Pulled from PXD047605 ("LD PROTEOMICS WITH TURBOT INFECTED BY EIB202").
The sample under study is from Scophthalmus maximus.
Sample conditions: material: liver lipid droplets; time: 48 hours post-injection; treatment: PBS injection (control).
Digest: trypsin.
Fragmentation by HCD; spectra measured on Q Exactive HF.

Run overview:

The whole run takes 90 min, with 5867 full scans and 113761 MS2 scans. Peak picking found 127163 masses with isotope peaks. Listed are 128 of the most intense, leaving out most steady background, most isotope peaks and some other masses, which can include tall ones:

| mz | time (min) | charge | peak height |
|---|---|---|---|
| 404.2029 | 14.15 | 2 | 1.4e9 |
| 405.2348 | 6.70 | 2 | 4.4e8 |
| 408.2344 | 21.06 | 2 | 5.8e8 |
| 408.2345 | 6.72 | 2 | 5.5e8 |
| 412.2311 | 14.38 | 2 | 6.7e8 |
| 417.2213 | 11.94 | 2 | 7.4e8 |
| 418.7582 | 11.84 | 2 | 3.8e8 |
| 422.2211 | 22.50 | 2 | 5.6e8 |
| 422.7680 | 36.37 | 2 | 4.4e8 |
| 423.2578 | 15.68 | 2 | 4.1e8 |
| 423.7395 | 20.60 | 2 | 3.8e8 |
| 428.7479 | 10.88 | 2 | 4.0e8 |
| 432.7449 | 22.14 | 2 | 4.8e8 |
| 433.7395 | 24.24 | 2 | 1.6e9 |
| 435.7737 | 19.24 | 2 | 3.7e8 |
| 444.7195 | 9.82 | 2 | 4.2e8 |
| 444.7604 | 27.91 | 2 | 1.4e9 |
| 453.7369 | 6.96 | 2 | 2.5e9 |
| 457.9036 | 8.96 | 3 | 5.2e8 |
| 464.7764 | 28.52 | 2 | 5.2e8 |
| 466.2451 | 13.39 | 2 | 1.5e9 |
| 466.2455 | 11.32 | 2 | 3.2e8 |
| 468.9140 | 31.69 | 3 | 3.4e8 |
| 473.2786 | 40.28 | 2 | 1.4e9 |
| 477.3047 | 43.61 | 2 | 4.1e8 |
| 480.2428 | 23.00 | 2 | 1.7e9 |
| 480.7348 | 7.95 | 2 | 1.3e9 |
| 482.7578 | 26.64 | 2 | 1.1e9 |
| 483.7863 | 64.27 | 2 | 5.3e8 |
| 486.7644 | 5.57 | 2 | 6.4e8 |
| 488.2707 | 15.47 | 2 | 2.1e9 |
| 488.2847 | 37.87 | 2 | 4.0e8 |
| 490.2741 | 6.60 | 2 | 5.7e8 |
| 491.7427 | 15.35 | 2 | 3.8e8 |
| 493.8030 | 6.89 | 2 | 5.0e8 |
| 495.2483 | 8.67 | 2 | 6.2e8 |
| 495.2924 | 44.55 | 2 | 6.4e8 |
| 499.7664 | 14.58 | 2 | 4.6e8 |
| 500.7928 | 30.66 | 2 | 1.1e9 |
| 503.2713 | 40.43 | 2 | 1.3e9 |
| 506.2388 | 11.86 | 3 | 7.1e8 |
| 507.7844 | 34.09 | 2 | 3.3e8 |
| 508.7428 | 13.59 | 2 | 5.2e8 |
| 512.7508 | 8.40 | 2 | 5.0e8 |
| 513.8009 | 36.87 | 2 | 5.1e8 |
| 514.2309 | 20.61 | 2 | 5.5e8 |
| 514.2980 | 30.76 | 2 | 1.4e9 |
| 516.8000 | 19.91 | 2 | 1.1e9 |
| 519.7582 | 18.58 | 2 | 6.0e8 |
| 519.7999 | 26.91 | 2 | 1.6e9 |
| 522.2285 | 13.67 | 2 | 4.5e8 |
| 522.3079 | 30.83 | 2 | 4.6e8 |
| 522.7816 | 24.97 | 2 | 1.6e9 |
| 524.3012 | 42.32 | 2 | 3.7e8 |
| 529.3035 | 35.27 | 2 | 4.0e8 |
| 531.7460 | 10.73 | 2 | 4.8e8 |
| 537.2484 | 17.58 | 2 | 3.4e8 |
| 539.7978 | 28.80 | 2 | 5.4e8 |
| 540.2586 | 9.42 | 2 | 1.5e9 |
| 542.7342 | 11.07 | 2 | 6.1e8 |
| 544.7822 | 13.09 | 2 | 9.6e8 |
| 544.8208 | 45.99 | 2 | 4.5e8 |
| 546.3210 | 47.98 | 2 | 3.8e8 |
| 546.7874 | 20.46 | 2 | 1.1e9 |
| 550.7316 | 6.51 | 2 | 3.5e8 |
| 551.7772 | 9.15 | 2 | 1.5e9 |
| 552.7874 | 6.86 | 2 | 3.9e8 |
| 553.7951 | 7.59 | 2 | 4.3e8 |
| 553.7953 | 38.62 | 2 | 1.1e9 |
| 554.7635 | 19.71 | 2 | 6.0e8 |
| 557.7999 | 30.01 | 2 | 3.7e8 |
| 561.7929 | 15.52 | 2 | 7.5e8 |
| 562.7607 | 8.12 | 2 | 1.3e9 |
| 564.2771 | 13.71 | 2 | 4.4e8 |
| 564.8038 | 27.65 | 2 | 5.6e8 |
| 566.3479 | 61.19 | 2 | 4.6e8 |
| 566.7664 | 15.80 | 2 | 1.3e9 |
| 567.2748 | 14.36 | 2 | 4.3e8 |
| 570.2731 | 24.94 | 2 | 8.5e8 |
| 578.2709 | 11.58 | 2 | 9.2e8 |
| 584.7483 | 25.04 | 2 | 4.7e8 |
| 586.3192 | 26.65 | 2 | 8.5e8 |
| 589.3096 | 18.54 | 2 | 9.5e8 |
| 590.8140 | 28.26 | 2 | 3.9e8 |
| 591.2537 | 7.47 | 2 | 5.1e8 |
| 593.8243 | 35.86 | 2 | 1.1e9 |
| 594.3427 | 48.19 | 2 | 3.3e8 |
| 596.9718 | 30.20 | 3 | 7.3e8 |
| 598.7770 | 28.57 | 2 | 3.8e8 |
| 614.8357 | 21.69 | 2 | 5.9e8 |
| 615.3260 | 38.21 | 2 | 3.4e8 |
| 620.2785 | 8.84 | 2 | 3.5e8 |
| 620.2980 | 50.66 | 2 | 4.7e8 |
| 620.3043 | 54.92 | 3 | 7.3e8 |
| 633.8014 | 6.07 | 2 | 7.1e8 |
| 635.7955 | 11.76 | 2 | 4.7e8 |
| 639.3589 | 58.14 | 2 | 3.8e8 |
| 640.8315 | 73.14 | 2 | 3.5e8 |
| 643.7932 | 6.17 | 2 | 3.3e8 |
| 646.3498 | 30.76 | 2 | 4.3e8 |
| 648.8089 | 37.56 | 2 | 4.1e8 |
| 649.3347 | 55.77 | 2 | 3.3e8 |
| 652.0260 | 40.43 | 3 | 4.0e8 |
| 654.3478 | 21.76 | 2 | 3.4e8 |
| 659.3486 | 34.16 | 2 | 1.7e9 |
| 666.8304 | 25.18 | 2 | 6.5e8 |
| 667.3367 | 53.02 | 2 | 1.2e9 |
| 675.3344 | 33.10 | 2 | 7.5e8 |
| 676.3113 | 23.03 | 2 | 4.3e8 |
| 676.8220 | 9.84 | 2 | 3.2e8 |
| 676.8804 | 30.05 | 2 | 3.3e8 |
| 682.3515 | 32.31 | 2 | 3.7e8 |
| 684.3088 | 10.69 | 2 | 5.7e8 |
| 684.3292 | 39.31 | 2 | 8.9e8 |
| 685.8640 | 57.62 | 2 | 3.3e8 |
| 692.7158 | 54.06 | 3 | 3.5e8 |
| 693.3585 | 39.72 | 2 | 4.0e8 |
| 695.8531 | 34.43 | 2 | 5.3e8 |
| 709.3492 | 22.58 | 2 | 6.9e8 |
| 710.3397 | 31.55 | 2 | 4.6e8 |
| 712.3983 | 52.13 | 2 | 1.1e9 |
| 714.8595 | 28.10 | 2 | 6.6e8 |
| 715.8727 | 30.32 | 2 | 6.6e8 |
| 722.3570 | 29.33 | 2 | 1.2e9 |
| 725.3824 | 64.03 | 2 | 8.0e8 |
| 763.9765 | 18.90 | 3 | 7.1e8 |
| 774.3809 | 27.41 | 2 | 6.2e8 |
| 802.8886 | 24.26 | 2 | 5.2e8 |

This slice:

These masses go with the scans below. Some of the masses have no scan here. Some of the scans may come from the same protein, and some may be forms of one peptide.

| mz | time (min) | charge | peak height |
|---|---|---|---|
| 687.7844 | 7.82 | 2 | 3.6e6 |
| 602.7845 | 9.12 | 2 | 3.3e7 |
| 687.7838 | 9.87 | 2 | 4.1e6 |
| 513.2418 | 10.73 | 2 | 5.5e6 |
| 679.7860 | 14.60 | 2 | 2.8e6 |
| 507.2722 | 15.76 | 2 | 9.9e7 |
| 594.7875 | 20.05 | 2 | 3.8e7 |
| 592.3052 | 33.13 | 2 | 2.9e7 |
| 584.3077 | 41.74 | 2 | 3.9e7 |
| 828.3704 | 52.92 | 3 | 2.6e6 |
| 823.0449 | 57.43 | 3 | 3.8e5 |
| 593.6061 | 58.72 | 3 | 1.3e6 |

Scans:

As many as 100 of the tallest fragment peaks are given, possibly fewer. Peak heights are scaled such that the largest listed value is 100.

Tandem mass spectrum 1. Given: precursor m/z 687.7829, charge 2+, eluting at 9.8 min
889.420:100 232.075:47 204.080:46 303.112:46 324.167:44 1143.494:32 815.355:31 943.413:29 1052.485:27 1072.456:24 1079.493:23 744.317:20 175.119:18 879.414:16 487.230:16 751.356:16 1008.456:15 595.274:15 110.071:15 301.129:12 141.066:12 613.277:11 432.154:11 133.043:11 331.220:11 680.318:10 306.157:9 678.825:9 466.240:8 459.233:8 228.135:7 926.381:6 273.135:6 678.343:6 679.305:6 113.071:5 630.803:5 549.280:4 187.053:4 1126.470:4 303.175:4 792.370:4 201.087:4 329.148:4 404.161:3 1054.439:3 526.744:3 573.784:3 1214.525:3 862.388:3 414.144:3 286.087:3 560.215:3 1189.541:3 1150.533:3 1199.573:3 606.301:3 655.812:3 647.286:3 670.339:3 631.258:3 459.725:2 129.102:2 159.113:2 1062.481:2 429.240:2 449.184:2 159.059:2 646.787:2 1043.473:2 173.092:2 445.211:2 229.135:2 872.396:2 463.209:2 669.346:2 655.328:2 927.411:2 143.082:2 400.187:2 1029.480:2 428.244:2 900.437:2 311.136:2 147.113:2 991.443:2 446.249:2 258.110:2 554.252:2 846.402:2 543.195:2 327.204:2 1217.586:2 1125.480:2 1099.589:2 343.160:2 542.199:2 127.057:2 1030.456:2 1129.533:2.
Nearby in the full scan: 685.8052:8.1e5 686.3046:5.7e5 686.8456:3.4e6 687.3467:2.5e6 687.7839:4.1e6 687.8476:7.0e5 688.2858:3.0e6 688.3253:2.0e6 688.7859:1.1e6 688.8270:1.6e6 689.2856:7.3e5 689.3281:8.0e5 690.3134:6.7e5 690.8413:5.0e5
What each peak is: 175.119 is y1 +R, 303.175 is y2 +Q, 466.240 is y3 +Y, 613.277 is y4 +M(+15.99), 744.317 is y5 +M, 815.355 is y6 +A, 943.413 is y7 +Q, 1072.456 is y8 +E, 1143.494 is y9 +A, 1214.525 is y10 +A, 232.075 is b2 +C(+57.02)A, 303.112 is b3 +A, 432.154 is b4 +E, 560.215 is b5 +Q, 549.280 is y4-CH4SO, 680.318 is y5-CH4SO, 751.356 is y6-CH4SO, 879.414 is y7-CH4SO, 926.381 is y7-NH3, 1008.456 is y8-CH4SO, 1054.439 is y8-H2O, 1079.493 is y9-CH4SO, 1125.480 is y9-H2O, 1126.470 is y9-NH3, 1150.533 is y10-CH4SO, 414.144 is b4-H2O, 542.199 is b5-H2O, 133.043 is a1, 204.080 is a2, 404.161 is a4, 143.082 is int. AA, 173.092 is int. AE-CO, 201.087 is int. AE, 258.110 is int. EQ, 311.136 is int. AEQ-H2O, 329.148 is int. AEQ
Proposed peptides:
* C(+57.02)AAEQAMM(+15.99)YQR (almost certain, 98%)

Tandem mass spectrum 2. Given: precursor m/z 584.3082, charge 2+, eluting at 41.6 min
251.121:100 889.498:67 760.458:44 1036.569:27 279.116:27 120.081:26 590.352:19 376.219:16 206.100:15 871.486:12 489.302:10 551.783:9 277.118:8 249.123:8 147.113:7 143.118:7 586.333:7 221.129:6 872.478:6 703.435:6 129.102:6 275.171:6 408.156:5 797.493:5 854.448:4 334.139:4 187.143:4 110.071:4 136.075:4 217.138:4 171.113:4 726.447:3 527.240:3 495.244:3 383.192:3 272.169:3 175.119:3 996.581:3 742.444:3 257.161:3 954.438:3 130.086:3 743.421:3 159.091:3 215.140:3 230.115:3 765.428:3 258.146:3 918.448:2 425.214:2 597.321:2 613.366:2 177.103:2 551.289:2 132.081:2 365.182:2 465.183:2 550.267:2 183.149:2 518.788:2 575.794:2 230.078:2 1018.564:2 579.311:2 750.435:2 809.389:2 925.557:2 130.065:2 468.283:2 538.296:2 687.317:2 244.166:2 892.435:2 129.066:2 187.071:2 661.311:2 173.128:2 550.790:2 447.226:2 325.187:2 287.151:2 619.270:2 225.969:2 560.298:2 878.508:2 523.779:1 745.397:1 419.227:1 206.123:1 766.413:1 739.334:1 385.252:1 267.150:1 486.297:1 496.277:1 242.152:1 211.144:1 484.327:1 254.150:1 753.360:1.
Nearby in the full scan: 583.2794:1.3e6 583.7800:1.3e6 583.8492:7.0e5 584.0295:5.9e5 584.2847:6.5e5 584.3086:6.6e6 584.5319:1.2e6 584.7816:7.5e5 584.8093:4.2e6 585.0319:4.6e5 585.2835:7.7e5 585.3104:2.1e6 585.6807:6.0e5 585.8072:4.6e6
What each peak is: 147.113 is y1 +K, 275.171 is y2 +Q, 376.219 is y3 +T, 489.302 is y4 +L, 590.352 is y5 +T, 703.435 is y6 +L, 760.458 is y7 +G, 889.498 is y8 +E, 1036.569 is y9 +F, 518.788 is y9++, 279.116 is b2 +MF, 408.156 is b3 +E, 465.183 is b4 +G, 129.102 is y1-H2O, 130.086 is y1-NH3, 257.161 is y2-H2O, 258.146 is y2-NH3, 742.444 is y7-H2O, 871.486 is y8-H2O, 872.478 is y8-NH3, 1018.564 is y9-H2O, 251.121 is a2, 575.794 is prec-NH3++, 187.071 is int. EG, 187.143 is int. LT-CO, 215.140 is int. LT, 230.115 is int. TQ, 249.123 is int. FE-CO, 277.118 is int. FE, 334.139 is int. FEG, 447.226 is int. FEGL, 120.081 is F immonium
Proposed peptides:
* MFEGLTLTQK (almost certain, 99%)
Likely interfering peptide: AVAQALEVIPR (2+), giving 171.113 is b2, 175.119 is y1, 242.152 is b3, 484.327 is y4, 613.366 is y5, 726.447 is y6, 797.493 is y7, 996.581 is y9

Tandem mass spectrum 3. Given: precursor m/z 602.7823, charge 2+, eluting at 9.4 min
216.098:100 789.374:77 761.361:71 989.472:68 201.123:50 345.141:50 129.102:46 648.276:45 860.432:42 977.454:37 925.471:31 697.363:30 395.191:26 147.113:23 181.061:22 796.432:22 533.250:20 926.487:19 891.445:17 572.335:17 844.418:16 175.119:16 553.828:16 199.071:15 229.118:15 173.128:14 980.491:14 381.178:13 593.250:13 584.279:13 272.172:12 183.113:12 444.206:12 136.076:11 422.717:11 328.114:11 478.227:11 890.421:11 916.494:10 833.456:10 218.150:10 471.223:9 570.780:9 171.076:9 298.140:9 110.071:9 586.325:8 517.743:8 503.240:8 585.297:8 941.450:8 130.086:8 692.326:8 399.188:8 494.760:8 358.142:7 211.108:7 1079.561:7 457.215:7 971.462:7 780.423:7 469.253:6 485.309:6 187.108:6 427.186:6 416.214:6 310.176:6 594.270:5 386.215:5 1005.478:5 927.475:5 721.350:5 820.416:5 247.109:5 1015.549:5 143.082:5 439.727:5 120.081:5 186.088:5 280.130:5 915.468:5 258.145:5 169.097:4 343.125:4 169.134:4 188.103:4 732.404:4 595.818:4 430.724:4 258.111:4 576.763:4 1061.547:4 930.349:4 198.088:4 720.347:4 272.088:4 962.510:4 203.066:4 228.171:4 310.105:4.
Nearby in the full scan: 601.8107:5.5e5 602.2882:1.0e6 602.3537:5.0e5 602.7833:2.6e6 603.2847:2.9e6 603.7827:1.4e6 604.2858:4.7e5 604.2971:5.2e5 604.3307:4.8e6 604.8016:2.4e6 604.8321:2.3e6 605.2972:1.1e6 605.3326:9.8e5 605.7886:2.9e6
What each peak is: 175.119 is y1 +R, 272.172 is y2 +P, 386.215 is y3 +N, 533.250 is y4 +M(+15.99), 648.276 is y5 +D, 761.361 is y6 +L, 860.432 is y7 +V, 989.472 is y8 +E, 216.098 is b2 +SQ, 345.141 is b3 +E, 444.206 is b4 +V, 469.253 is y4-CH4SO, 584.279 is y5-CH4SO, 697.363 is y6-CH4SO, 796.432 is y7-CH4SO, 925.471 is y8-CH4SO, 971.462 is y8-H2O, 198.088 is b2-H2O, 199.071 is b2-NH3, 328.114 is b3-NH3, 427.186 is b4-NH3, 188.103 is a2, 416.214 is a4, 594.270 is prec-NH3++
Proposed peptides:
* SQEVLDM(+15.99)NPR (almost certain, 99%)

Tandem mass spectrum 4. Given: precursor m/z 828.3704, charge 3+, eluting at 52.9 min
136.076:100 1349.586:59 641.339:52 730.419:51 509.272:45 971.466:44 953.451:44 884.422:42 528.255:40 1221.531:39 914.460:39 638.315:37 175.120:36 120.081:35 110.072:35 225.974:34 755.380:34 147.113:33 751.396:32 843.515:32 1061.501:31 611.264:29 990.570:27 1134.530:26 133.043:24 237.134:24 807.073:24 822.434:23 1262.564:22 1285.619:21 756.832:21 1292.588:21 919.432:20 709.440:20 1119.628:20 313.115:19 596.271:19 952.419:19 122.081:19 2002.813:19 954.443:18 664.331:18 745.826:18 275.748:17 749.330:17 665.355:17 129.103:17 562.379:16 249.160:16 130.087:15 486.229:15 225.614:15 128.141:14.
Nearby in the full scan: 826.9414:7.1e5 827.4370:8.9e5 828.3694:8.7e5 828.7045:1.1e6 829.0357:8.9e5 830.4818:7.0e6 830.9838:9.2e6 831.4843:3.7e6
What each peak is: 147.113 is y1 +K, 509.272 is y4 +SQF, 638.315 is y5 +E, 751.396 is y6 +L, 914.460 is y7 +Y, 1061.501 is y8 +M(+15.99), 1221.531 is y9 +C(+57.02), 611.264 is y9++, 1292.588 is y10 +A, 1349.586 is y11 +G, 756.832 is y12++ +Y, 528.255 is b5, 641.339 is b6 +L, 755.380 is b7 +N, 884.422 is b8 +E, 971.466 is b9 +S, 486.229 is b9++, 1134.530 is b10 +Y, 596.271 is b11++ +G, 1262.564 is b12 +A, 129.103 is y1-H2O, 130.087 is y1-NH3, 953.451 is b9-H2O, 954.443 is b9-NH3, 110.072 is H immonium, 120.081 is F immonium, 133.043 is C(cam) immonium, 136.076 is Y immonium
Proposed peptides:
* HGSFVLNESYGAC(+57.02)M(+15.99)YLESQFK (almost certain, 99%)

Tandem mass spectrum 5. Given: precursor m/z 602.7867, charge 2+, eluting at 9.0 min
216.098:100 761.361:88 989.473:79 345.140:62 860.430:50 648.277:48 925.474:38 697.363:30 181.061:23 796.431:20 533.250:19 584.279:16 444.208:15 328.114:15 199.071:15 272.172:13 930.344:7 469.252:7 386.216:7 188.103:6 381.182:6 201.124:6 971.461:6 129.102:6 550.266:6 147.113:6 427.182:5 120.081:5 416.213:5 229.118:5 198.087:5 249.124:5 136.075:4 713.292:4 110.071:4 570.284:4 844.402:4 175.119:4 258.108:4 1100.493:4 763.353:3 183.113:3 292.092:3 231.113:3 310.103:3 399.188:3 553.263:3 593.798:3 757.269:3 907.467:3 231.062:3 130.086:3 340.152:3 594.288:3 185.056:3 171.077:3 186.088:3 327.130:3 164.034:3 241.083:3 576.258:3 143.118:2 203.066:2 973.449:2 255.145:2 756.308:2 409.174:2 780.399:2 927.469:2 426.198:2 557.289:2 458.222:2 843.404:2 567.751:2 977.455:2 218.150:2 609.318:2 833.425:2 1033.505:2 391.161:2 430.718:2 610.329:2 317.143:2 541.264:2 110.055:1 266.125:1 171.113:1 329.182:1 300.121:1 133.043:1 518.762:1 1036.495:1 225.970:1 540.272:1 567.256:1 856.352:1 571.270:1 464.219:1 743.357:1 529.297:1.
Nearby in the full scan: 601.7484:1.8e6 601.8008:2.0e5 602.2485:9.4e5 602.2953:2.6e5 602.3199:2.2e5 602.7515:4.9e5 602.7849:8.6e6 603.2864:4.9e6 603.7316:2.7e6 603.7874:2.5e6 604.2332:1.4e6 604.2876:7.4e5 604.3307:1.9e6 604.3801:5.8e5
The same precursor as scan 3 and at about the same time. Shared peaks include that scan's y1, y2, y3, y4, y5, y6, y7 and y8.
What each peak is: 175.119 is y1 +R, 272.172 is y2 +P, 386.216 is y3 +N, 533.250 is y4 +M(+15.99), 648.277 is y5 +D, 761.361 is y6 +L, 381.182 is y6++, 860.430 is y7 +V, 430.718 is y7++, 989.473 is y8 +E, 216.098 is b2 +SQ, 345.140 is b3 +E, 444.208 is b4 +V, 557.289 is b5 +L, 255.145 is y2-NH3, 469.252 is y4-CH4SO, 584.279 is y5-CH4SO, 697.363 is y6-CH4SO, 743.357 is y6-H2O, 796.431 is y7-CH4SO, 843.404 is y7-NH3, 925.474 is y8-CH4SO, 971.461 is y8-H2O, 550.266 is y9-H2O++, 198.087 is b2-H2O, 199.071 is b2-NH3, 327.130 is b3-H2O, 328.114 is b3-NH3, 426.198 is b4-H2O, 427.182 is b4-NH3, 540.272 is b5-NH3, 188.103 is a2, 317.143 is a3, 416.213 is a4, 529.297 is a5, 201.124 is int. EV-CO, 229.118 is int. EV, 258.108 is int. QE
Proposed peptides:
* SQEVLDM(+15.99)NPR (almost certain, 99%)

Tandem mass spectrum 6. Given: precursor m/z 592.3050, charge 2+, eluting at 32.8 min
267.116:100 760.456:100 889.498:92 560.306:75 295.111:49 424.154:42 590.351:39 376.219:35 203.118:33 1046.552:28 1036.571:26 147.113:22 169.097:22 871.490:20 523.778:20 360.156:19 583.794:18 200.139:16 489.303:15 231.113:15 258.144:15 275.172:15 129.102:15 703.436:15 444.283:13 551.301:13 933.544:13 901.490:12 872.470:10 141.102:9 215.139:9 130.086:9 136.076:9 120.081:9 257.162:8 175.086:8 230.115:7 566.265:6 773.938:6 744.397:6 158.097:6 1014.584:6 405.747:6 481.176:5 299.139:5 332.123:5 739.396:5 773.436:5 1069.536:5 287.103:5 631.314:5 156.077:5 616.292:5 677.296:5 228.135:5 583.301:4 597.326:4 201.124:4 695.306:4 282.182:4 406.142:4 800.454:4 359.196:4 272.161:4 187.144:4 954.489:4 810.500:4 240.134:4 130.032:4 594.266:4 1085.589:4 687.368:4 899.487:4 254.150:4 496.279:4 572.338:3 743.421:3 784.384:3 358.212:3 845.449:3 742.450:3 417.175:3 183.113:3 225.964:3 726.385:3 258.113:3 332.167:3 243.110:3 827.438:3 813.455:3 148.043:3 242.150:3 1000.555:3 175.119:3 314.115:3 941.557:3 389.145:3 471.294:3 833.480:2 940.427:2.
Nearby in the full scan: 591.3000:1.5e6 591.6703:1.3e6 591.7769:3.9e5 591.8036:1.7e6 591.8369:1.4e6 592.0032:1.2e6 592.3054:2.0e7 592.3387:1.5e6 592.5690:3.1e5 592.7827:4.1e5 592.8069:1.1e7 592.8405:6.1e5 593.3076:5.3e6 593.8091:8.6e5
Relative to scan 2, this peptide measures about 15.99 Da heavier. Recurring here: scan 2's y2, y3, y4, y5, y6, y7, y8 and y9. Moved by the same mass: scan 2's b2 to 295.111, b3 to 424.154, b4 to 481.176.
What each peak is: 147.113 is y1 +K, 275.172 is y2 +Q, 376.219 is y3 +T, 489.303 is y4 +L, 590.351 is y5 +T, 703.436 is y6 +L, 760.456 is y7 +G, 889.498 is y8 +E, 1036.571 is y9 +F, 295.111 is b2 +M(+15.99)F, 424.154 is b3 +E, 481.176 is b4 +G, 695.306 is b6 +LT, 129.102 is y1-H2O, 130.086 is y1-NH3, 257.162 is y2-H2O, 258.144 is y2-NH3, 358.212 is y3-H2O, 359.196 is y3-NH3, 471.294 is y4-H2O, 572.338 is y5-H2O, 742.450 is y7-H2O, 871.490 is y8-H2O, 872.470 is y8-NH3, 231.113 is b2-CH4SO, 360.156 is b3-CH4SO, 406.142 is b3-H2O, 417.175 is b4-CH4SO, 677.296 is b6-H2O, 744.397 is b7-CH4SO, 267.116 is a2, 560.306 is prec-CH4SO++, 583.301 is prec-H2O++, 583.794 is prec-NH3++, 187.144 is int. LT-CO, 215.139 is int. LT, 230.115 is int. TQ, 254.150 is int. GLT-H2O, 272.161 is int. GLT, 120.081 is F immonium
Proposed peptides:
* M(+15.99)FEGLTLTQK (almost certain, 99%)

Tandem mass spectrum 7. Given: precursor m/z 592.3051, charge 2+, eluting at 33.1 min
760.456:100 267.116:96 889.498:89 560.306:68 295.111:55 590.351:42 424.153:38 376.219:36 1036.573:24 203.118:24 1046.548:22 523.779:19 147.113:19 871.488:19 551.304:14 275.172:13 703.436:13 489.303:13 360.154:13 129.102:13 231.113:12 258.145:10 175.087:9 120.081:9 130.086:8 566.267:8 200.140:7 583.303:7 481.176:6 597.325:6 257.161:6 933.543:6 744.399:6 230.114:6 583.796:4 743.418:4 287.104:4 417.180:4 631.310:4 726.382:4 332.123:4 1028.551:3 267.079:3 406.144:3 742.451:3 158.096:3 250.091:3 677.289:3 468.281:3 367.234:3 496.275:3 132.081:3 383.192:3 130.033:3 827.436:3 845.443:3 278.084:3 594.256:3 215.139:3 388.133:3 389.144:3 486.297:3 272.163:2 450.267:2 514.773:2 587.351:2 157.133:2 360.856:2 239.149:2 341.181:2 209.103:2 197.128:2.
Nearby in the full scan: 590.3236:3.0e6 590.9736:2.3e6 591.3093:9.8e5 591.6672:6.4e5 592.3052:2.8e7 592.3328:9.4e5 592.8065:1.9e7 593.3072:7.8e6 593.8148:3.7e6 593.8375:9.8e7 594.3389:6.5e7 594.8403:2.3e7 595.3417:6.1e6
Same precursor as scan 6 and at about the same time. Recurring here: scan 6's y2, y3, y4, y5, y6, y7, y8 and y9.
What each peak is: 147.113 is y1 +K, 275.172 is y2 +Q, 376.219 is y3 +T, 489.303 is y4 +L, 590.351 is y5 +T, 703.436 is y6 +L, 760.456 is y7 +G, 889.498 is y8 +E, 1036.573 is y9 +F, 295.111 is b2 +M(+15.99)F, 424.153 is b3 +E, 481.176 is b4 +G, 594.256 is b5 +L, 129.102 is y1-H2O, 130.086 is y1-NH3, 257.161 is y2-H2O, 258.145 is y2-NH3, 742.451 is y7-H2O, 871.488 is y8-H2O, 231.113 is b2-CH4SO, 360.154 is b3-CH4SO, 406.144 is b3-H2O, 417.180 is b4-CH4SO, 631.310 is b6-CH4SO, 845.443 is b8-CH4SO, 267.116 is a2, 566.267 is a5, 560.306 is prec-CH4SO++, 583.303 is prec-H2O++, 583.796 is prec-NH3++, 197.128 is int. LT-H2O, 215.139 is int. LT, 230.114 is int. TQ, 272.163 is int. GLT, 120.081 is F immonium
Proposed peptides:
* M(+15.99)FEGLTLTQK (almost certain, 99%)

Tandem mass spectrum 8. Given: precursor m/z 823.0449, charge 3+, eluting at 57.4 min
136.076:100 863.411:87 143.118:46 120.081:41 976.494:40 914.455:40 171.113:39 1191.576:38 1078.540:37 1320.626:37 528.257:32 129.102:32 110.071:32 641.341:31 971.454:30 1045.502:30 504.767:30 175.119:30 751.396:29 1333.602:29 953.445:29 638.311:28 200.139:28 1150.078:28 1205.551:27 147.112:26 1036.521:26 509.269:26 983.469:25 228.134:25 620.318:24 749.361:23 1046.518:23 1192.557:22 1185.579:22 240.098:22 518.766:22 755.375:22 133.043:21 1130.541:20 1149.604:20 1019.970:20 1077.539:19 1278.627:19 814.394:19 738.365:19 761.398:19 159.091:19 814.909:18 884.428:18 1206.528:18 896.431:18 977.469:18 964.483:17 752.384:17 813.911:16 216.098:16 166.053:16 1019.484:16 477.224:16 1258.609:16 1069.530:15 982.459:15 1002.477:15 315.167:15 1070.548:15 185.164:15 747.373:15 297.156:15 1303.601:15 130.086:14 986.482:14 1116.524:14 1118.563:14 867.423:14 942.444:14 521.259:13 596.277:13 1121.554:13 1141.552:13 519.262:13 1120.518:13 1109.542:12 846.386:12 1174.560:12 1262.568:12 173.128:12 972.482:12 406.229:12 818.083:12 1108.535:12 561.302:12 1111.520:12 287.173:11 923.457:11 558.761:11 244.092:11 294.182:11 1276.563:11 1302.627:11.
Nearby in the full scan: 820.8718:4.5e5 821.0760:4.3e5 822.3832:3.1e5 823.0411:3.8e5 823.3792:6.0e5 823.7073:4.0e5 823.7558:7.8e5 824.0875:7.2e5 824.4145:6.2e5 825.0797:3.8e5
Relative to scan 4, the neutral mass is about 15.98 Da lighter. The peaks in common include scan 4's b9, b11++, b12, y1, y4, y5, y6 and y7. Shifted by that mass: that scan's y8 to 1045.502, y9 to 1205.551, y11 to 1333.602.
What each peak is: 147.112 is y1 +K, 294.182 is y2 +F, 509.269 is y4 +SQ, 638.311 is y5 +E, 751.396 is y6 +L, 914.455 is y7 +Y, 1045.502 is y8 +M, 1205.551 is y9 +C(+57.02), 1276.563 is y10 +A, 1333.602 is y11 +G, 1019.970 is y17++, 528.257 is b5, 641.341 is b6 +L, 755.375 is b7 +N, 884.428 is b8 +E, 971.454 is b9 +S, 596.277 is b11++ +YG, 1262.568 is b12 +A, 129.102 is y1-H2O, 130.086 is y1-NH3, 738.365 is b7-NH3, 953.445 is b9-H2O, 477.224 is b9-H2O++, 1116.524 is b10-H2O, 558.761 is b10-H2O++, 110.071 is H immonium, 120.081 is F immonium, 133.043 is C(cam) immonium, 136.076 is Y immonium
Proposed peptides:
* HGSFVLNESYGAC(+57.02)MYLESQFK (highly likely, 90%)
Likely interfering peptide: VAGSPLM(+15.99)HNLIENTLNEVDSATK (3+), giving 171.113 is b2, 228.134 is b3, 315.167 is b4, 406.229 is y4, 521.259 is y5, 749.361 is y7, 863.411 is y8, 976.494 is y9, 1036.521 is b10, 1077.539 is y10, 1149.604 is b11, 1191.576 is y11, 1320.626 is y12

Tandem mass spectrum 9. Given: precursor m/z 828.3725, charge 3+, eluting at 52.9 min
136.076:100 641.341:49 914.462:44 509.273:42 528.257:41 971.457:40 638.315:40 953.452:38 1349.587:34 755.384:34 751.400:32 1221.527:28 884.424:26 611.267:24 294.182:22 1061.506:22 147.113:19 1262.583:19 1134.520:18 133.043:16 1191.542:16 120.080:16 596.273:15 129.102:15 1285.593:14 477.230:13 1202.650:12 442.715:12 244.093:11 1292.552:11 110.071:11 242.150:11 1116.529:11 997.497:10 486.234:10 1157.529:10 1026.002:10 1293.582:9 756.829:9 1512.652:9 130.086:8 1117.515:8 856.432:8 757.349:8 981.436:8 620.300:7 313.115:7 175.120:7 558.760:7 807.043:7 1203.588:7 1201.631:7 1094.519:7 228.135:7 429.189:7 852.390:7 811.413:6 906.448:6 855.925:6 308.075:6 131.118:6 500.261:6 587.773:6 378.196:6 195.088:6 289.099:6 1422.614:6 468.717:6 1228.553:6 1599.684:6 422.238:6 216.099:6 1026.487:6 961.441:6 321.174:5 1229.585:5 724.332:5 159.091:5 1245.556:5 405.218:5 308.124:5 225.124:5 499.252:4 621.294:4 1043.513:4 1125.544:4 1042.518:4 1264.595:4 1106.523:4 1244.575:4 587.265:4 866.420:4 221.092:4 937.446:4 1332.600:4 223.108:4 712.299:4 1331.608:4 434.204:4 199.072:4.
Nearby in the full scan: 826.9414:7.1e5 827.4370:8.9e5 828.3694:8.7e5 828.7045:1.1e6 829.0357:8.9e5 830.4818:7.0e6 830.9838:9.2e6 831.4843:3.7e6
The same precursor as scan 4 and at about the same time. The peaks in common include that scan's y5, y6, y7, y8, y9, y9++, y11 and y12++.
What each peak is: 147.113 is y1 +K, 294.182 is y2 +F, 422.238 is y3 +Q, 509.273 is y4 +S, 638.315 is y5 +E, 751.400 is y6 +L, 914.462 is y7 +Y, 1061.506 is y8 +M(+15.99), 1221.527 is y9 +C(+57.02), 611.267 is y9++, 1349.587 is y11 +GA, 1512.652 is y12 +Y, 756.829 is y12++, 1599.684 is y13 +S, 195.088 is b2 +HG, 429.189 is b4 +SF, 528.257 is b5 +V, 641.341 is b6 +L, 321.174 is b6++, 755.384 is b7 +N, 378.196 is b7++, 884.424 is b8 +E, 442.715 is b8++, 971.457 is b9 +S, 486.234 is b9++, 1134.520 is b10 +Y, 1191.542 is b11 +G, 596.273 is b11++, 1262.583 is b12 +A, 1422.614 is b13 +C(+57.02), 129.102 is y1-H2O, 130.086 is y1-NH3, 405.218 is y3-NH3, 620.300 is y5-H2O, 621.294 is y5-NH3, 997.497 is y8-CH4SO, 1157.529 is y9-CH4SO, 1285.593 is y11-CH4SO, 866.420 is b8-H2O, 434.204 is b8-NH3++, 953.452 is b9-H2O, 477.230 is b9-H2O++, 558.760 is b10-H2O++, 587.265 is b11-H2O++, 1244.575 is b12-H2O, 1245.556 is b12-NH3, 500.261 is a5, 856.432 is a8, 1106.523 is a10, 807.043 is prec-CH4SO+++, 216.099 is int. SQ, 221.092 is int. YG, 228.135 is int. LN, 244.093 is int. NE, 289.099 is int. GAC(+57.02), 308.075 is int. C(+57.02)M(+15.99), 308.124 is int. SYG, 110.071 is H immonium, 120.080 is F immonium, 133.043 is C(cam) immonium, 136.076 is Y immonium
Proposed peptides:
* HGSFVLNESYGAC(+57.02)M(+15.99)YLESQFK (almost certain, 99%)

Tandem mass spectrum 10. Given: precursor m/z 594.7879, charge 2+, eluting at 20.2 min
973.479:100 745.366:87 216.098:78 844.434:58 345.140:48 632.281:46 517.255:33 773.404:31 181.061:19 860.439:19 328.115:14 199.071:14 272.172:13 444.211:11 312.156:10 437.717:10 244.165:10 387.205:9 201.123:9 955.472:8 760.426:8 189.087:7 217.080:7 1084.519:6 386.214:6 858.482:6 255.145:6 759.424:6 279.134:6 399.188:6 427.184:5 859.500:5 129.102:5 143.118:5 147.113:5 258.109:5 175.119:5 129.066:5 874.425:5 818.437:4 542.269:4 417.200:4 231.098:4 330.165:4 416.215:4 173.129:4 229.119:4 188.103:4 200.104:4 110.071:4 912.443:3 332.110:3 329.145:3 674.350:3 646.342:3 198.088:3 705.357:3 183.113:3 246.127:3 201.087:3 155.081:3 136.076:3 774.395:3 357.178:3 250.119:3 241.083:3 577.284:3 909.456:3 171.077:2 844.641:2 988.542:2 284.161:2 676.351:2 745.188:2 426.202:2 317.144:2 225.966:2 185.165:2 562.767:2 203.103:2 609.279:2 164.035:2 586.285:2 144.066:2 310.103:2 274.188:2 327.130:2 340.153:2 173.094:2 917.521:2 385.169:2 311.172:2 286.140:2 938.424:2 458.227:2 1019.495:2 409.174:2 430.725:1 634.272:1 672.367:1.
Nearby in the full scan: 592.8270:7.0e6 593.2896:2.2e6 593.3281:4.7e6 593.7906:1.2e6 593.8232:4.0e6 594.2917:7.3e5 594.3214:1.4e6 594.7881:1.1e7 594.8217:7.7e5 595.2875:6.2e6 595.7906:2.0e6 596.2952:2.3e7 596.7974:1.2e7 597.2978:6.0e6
Against scan 3, this peptide measures about 15.99 Da lighter. The peaks in common include scan 3's b2, b3, b4, y1, y2 and y3. Moved by the same mass: that scan's y4 to 517.255, y5 to 632.281, y6 to 745.366, y7 to 844.434, y8 to 973.479.
What each peak is: 175.119 is y1 +R, 272.172 is y2 +P, 386.214 is y3 +N, 517.255 is y4 +M, 632.281 is y5 +D, 745.366 is y6 +L, 844.434 is y7 +V, 973.479 is y8 +E, 216.098 is b2 +SQ, 345.140 is b3 +E, 444.211 is b4 +V, 255.145 is y2-NH3, 955.472 is y8-H2O, 542.269 is y9-H2O++, 198.088 is b2-H2O, 199.071 is b2-NH3, 327.130 is b3-H2O, 328.115 is b3-NH3, 426.202 is b4-H2O, 427.184 is b4-NH3, 188.103 is a2, 317.144 is a3, 416.215 is a4, 201.123 is int. EV-CO, 229.119 is int. EV, 258.109 is int. QE, 357.178 is int. QEV
Proposed peptides:
* SQEVLDMNPR (almost certain, 99%)
Likely interfering peptide: DTLSPAEESLK (2+), giving 147.113 is y1, 217.080 is b2, 330.165 is b3, 417.200 is b4, 676.351 is y6, 773.404 is y7, 860.439 is y8

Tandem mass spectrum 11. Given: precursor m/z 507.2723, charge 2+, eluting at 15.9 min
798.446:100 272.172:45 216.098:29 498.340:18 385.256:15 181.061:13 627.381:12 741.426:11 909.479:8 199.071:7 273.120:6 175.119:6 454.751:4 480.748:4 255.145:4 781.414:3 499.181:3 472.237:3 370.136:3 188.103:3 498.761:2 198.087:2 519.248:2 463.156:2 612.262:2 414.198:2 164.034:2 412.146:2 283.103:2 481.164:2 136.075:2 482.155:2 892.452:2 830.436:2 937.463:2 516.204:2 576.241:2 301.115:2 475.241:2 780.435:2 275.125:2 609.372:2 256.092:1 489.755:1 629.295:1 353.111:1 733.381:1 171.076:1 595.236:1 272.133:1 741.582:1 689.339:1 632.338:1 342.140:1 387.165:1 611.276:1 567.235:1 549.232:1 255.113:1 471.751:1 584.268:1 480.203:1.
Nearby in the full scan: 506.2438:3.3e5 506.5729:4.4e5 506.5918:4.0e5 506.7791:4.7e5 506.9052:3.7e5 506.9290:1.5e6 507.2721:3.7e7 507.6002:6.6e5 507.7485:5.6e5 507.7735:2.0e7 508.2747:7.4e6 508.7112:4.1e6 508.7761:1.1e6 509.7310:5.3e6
What each peak is: 175.119 is y1 +R, 272.172 is y2 +P, 385.256 is y3 +I, 498.340 is y4 +L, 627.381 is y5 +E, 741.426 is y6 +N, 798.446 is y7 +G, 216.098 is b2 +SQ, 273.120 is b3 +G, 387.165 is b4 +N, 516.204 is b5 +E, 629.295 is b6 +L, 255.145 is y2-NH3, 609.372 is y5-H2O, 780.435 is y7-H2O, 781.414 is y7-NH3, 909.479 is y8-NH3, 454.751 is y8-H2O++, 198.087 is b2-H2O, 199.071 is b2-NH3, 256.092 is b3-NH3, 370.136 is b4-NH3, 499.181 is b5-NH3, 611.276 is b6-H2O, 612.262 is b6-NH3, 188.103 is a2, 498.761 is prec-NH3++, 283.103 is int. GNE-H2O, 301.115 is int. GNE, 414.198 is int. GNEL
Proposed peptides:
* SQGNELIPR (almost certain, 99%)
Likely interfering peptide: HHPFVAPTLEGGTR (3+), giving 275.125 is b2, 519.248 is b4, 632.338 is y6, 733.381 is y7, 830.436 is y8

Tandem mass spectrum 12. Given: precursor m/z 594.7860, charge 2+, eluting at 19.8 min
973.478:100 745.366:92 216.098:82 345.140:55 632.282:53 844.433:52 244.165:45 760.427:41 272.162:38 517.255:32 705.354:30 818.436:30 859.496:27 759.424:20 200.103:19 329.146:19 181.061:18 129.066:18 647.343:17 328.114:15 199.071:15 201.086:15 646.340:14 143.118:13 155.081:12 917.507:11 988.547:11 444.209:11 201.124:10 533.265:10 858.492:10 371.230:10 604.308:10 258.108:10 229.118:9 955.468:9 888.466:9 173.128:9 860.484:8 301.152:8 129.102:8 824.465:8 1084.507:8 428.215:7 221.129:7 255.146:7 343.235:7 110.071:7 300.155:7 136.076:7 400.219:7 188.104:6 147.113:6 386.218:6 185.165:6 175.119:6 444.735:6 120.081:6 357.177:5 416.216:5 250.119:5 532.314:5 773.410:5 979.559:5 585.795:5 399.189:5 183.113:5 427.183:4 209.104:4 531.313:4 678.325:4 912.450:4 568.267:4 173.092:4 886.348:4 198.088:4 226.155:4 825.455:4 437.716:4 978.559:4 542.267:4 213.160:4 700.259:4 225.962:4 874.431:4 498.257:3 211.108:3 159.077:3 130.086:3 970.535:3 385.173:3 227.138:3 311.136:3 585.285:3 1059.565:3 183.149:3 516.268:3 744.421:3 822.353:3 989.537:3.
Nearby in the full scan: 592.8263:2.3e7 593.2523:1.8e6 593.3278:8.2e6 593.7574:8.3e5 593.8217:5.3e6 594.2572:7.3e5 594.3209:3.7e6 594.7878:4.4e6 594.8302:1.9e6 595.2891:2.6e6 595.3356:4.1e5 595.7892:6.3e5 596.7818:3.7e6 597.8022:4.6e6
The same precursor as scan 10 and at about the same time. The peaks in common include that scan's b4, y1, y3, y4, y5, y6, y7 and y8.
What each peak is: 175.119 is y1 +R, 386.218 is y3 +NP, 517.255 is y4 +M, 632.282 is y5 +D, 745.366 is y6 +L, 844.433 is y7 +V, 973.478 is y8 +E, 216.098 is b2 +SQ, 345.140 is b3 +E, 444.209 is b4 +V, 255.146 is y2-NH3, 955.468 is y8-H2O, 1084.507 is y9-NH3, 542.267 is y9-H2O++, 198.088 is b2-H2O, 199.071 is b2-NH3, 328.114 is b3-NH3, 427.183 is b4-NH3, 188.104 is a2, 416.216 is a4, 185.165 is int. VL-CO, 201.124 is int. EV-CO, 211.108 is int. EV-H2O, 213.160 is int. VL, 229.118 is int. EV, 258.108 is int. QE, 357.177 is int. QEV
Proposed peptides:
* SQEVLDMNPR (almost certain, 99%)
Likely interfering peptide: TGLVITAGGGGASK (2+), giving 147.113 is y1, 159.077 is b2, 272.162 is b3, 371.230 is b4, 533.265 is y7, 604.308 is y8, 705.354 is y9, 818.436 is y10, 917.507 is y11

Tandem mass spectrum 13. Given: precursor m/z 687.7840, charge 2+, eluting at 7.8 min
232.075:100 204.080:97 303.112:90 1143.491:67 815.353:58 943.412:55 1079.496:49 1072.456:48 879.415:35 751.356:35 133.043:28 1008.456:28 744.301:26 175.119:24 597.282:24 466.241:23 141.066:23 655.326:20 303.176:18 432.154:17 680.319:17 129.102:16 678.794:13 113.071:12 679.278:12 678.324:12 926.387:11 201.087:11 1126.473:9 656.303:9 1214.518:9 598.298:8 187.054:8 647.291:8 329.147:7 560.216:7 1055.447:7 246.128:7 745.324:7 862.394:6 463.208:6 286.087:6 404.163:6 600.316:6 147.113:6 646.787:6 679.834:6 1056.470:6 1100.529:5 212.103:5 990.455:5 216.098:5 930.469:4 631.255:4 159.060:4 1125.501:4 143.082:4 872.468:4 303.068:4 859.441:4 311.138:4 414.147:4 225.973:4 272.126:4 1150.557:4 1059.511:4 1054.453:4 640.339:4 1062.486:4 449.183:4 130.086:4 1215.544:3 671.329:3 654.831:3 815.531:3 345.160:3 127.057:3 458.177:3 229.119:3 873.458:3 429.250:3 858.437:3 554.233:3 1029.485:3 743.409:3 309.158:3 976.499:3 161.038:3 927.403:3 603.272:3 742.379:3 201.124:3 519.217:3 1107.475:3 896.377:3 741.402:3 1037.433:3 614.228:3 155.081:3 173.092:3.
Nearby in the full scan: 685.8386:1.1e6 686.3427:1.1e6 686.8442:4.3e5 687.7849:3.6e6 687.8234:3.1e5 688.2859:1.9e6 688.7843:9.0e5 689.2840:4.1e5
The same precursor as scan 1, but 2 min earlier. A modification may sit on another residue here, which would move the fragments between the two sites. Recurring here: scan 1's y1, y2, y3, y6, y7, y8, y9 and y10.
What each peak is: 175.119 is y1 +R, 303.176 is y2 +Q, 466.241 is y3 +Y, 597.282 is y4 +M, 815.353 is y6 +AM(+15.99), 943.412 is y7 +Q, 1072.456 is y8 +E, 1143.491 is y9 +A, 1214.518 is y10 +A, 232.075 is b2 +C(+57.02)A, 303.112 is b3 +A, 432.154 is b4 +E, 560.216 is b5 +Q, 631.255 is b6 +A, 680.319 is y5-CH4SO, 751.356 is y6-CH4SO, 879.415 is y7-CH4SO, 926.387 is y7-NH3, 1008.456 is y8-CH4SO, 1054.453 is y8-H2O, 1079.496 is y9-CH4SO, 1126.473 is y9-NH3, 414.147 is b4-H2O, 614.228 is b6-NH3, 133.043 is a1, 204.080 is a2, 143.082 is int. AA, 173.092 is int. AE-CO, 201.087 is int. AE, 272.126 is int. AAE, 329.147 is int. AEQ
Proposed peptides:
* C(+57.02)AAEQAM(+15.99)MYQR (almost certain, 98%)

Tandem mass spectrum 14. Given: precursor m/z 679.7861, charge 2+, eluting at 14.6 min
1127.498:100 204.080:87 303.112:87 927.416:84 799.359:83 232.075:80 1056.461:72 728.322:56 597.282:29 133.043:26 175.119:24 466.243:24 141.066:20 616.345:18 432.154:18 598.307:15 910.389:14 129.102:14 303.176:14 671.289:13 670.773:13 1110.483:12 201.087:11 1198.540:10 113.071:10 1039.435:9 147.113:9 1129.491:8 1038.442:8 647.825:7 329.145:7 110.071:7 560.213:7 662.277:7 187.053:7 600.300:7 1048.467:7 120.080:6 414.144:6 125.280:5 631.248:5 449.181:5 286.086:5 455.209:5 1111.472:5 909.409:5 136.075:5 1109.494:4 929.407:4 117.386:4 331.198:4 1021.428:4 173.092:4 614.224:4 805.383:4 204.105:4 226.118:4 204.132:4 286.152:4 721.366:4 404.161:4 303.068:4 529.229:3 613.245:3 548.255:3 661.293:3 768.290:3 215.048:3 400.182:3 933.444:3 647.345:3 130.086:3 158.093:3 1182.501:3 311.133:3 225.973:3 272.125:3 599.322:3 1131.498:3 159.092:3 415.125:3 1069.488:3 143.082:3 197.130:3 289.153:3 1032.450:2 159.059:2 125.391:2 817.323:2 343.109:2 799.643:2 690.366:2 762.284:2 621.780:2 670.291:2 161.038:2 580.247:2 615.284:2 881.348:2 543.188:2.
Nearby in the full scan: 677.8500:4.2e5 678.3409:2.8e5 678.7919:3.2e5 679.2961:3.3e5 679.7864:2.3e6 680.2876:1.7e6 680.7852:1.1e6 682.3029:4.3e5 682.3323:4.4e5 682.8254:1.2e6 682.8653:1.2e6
Compared with scan 1, this peptide measures about 15.99 Da lighter. The peaks in common include that scan's b2, b3, b4, b5, y1, y2 and y3. Moved by the same mass: that scan's y4 to 597.282, y5 to 728.322, y6 to 799.359, y7 to 927.416, y8 to 1056.461.
What each peak is: 175.119 is y1 +R, 303.176 is y2 +Q, 466.243 is y3 +Y, 597.282 is y4 +M, 728.322 is y5 +M, 799.359 is y6 +A, 400.182 is y6++, 927.416 is y7 +Q, 1056.461 is y8 +E, 1127.498 is y9 +A, 1198.540 is y10 +A, 232.075 is b2 +C(+57.02)A, 303.112 is b3 +A, 432.154 is b4 +E, 560.213 is b5 +Q, 631.248 is b6 +A, 762.284 is b7 +M, 158.093 is y1-NH3, 286.152 is y2-NH3, 910.389 is y7-NH3, 1038.442 is y8-H2O, 1039.435 is y8-NH3, 1109.494 is y9-H2O, 414.144 is b4-H2O, 543.188 is b5-NH3, 613.245 is b6-H2O, 614.224 is b6-NH3, 133.043 is a1, 204.080 is a2, 404.161 is a4, 143.082 is int. AA, 173.092 is int. AE-CO, 201.087 is int. AE, 272.125 is int. AAE, 311.133 is int. AEQ-H2O, 329.145 is int. AEQ, 136.075 is Y immonium
Proposed peptides:
* C(+57.02)AAEQAMMYQR (almost certain, 99%)

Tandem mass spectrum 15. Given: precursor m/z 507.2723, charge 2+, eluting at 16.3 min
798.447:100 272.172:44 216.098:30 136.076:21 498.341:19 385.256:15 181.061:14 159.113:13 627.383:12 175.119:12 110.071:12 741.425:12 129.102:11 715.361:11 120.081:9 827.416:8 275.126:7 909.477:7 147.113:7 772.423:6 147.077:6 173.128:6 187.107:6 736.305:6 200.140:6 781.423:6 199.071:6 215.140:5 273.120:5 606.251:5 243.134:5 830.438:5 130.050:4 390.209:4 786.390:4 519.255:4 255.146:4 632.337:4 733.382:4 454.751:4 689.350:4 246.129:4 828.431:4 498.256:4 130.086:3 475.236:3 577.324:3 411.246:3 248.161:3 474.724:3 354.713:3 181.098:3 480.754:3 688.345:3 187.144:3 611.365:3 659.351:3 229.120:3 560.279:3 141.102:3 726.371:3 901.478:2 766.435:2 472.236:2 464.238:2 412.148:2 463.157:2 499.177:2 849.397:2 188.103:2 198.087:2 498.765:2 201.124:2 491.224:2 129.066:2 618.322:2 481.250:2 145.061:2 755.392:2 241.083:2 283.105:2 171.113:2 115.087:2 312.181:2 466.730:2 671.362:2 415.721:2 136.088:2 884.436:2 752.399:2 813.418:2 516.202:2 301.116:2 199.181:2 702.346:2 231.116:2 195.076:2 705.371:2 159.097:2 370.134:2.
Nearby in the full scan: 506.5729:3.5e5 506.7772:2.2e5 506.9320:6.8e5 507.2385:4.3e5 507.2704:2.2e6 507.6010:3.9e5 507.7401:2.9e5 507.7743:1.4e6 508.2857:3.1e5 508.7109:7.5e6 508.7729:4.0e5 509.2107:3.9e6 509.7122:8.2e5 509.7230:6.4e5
Same precursor as scan 11 and at about the same time. The peaks in common include scan 11's b5, y1, y2, y3, y4, y5, y6 and y7.
What each peak is: 175.119 is y1 +R, 272.172 is y2 +P, 385.256 is y3 +I, 498.341 is y4 +L, 627.383 is y5 +E, 741.425 is y6 +N, 798.447 is y7 +G, 216.098 is b2 +SQ, 273.120 is b3 +G, 516.202 is b5 +NE, 255.146 is y2-NH3, 781.423 is y7-NH3, 909.477 is y8-NH3, 454.751 is y8-H2O++, 198.087 is b2-H2O, 199.071 is b2-NH3, 370.134 is b4-NH3, 499.177 is b5-NH3, 188.103 is a2, 215.140 is int. EL-CO, 243.134 is int. EL, 283.105 is int. GNE-H2O, 301.116 is int. GNE
Proposed peptides:
* SQGNELIPR (almost certain, 99%)
Likely interfering peptide: HHPFVAPTLEGGTR (3+), giving 275.126 is b2, 390.209 is y4, 519.255 is y5, 632.337 is y6, 689.350 is b6, 733.382 is y7, 830.438 is y8, 901.478 is y9

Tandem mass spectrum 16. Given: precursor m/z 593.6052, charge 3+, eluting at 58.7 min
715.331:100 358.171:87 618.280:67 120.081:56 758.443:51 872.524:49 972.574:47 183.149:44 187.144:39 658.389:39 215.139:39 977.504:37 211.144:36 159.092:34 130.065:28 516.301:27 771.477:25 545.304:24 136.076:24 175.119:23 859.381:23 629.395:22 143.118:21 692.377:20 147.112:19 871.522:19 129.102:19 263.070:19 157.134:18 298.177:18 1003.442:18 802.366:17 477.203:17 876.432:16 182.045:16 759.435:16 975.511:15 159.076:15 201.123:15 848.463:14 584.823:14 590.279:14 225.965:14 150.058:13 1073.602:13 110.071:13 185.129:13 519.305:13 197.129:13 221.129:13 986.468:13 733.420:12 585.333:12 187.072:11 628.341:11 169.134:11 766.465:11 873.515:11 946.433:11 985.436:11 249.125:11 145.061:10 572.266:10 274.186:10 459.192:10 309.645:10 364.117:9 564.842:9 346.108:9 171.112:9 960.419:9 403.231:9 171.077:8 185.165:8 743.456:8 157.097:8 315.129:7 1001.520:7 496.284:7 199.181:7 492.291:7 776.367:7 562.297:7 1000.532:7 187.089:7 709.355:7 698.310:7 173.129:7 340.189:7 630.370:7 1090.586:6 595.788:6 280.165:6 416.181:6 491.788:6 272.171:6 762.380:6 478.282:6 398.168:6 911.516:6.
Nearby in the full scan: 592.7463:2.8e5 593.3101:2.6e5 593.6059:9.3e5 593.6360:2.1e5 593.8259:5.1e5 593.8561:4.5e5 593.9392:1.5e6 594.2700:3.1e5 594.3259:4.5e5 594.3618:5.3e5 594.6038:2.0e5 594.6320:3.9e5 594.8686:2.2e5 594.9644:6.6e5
What each peak is: 175.119 is y1 +R, 618.280 is y4 +PC(+57.02)W, 309.645 is y4++, 715.331 is y5 +P, 358.171 is y5++, 802.366 is y6 +S, 859.381 is y7 +G, 1003.442 is y9 +GS, 263.070 is b2 +DM(+15.99), 364.117 is b3 +T, 477.203 is b4 +L, 590.279 is b5 +L, 776.367 is b6 +W, 698.310 is y5-NH3, 985.436 is y9-H2O, 346.108 is b3-H2O, 459.192 is b4-H2O, 159.092 is W immonium
Proposed peptides:
* DM(+15.99)TLLWGSGSPPC(+57.02)WR (almost certain, 99%)
Likely interfering peptide: LTTLELLEVR (2+), giving 215.139 is b2, 274.186 is y2, 403.231 is y3, 629.395 is y5, 758.443 is y6, 871.522 is y7, 972.574 is y8

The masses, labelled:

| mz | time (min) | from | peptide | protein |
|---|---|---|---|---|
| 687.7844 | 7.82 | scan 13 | C(+57.02)AAEQAM(+15.99)MYQR | Rho GST (A0A7D5DRX1) |
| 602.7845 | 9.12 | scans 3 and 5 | SQEVLDM(+15.99)NPR | Rho GST (A0A7D5DRX1) |
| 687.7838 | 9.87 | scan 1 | C(+57.02)AAEQAMM(+15.99)YQR | Rho GST (A0A7D5DRX1) |
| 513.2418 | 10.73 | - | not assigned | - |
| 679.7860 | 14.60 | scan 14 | C(+57.02)AAEQAMMYQR | Rho GST (A0A7D5DRX1) |
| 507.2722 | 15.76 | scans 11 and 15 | SQGNELIPR | Rho GST (A0A7D5DRX1) |
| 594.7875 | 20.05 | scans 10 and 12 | SQEVLDMNPR | Rho GST (A0A7D5DRX1) |
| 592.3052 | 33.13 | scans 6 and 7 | M(+15.99)FEGLTLTQK | Rho GST (A0A7D5DRX1) |
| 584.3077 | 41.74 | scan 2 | MFEGLTLTQK | Rho GST (A0A7D5DRX1) |
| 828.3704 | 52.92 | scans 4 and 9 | HGSFVLNESYGAC(+57.02)M(+15.99)YLESQFK | Rho GST (A0A7D5DRX1) |
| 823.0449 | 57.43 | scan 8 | HGSFVLNESYGAC(+57.02)MYLESQFK | Rho GST (A0A7D5DRX1) |
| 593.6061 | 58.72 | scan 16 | DM(+15.99)TLLWGSGSPPC(+57.02)WR | Rho GST (A0A7D5DRX1) |

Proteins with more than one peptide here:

- Scans 1, 2, 3, 4, 5, 6, 7, 8, 9, 10, 11, 12, 13, 14, 15 and 16: 6 peptides of Rho GST (A0A7D5DRX1). These scans cover residues 4-18, 45-54 and 62-112 of its 225 residues.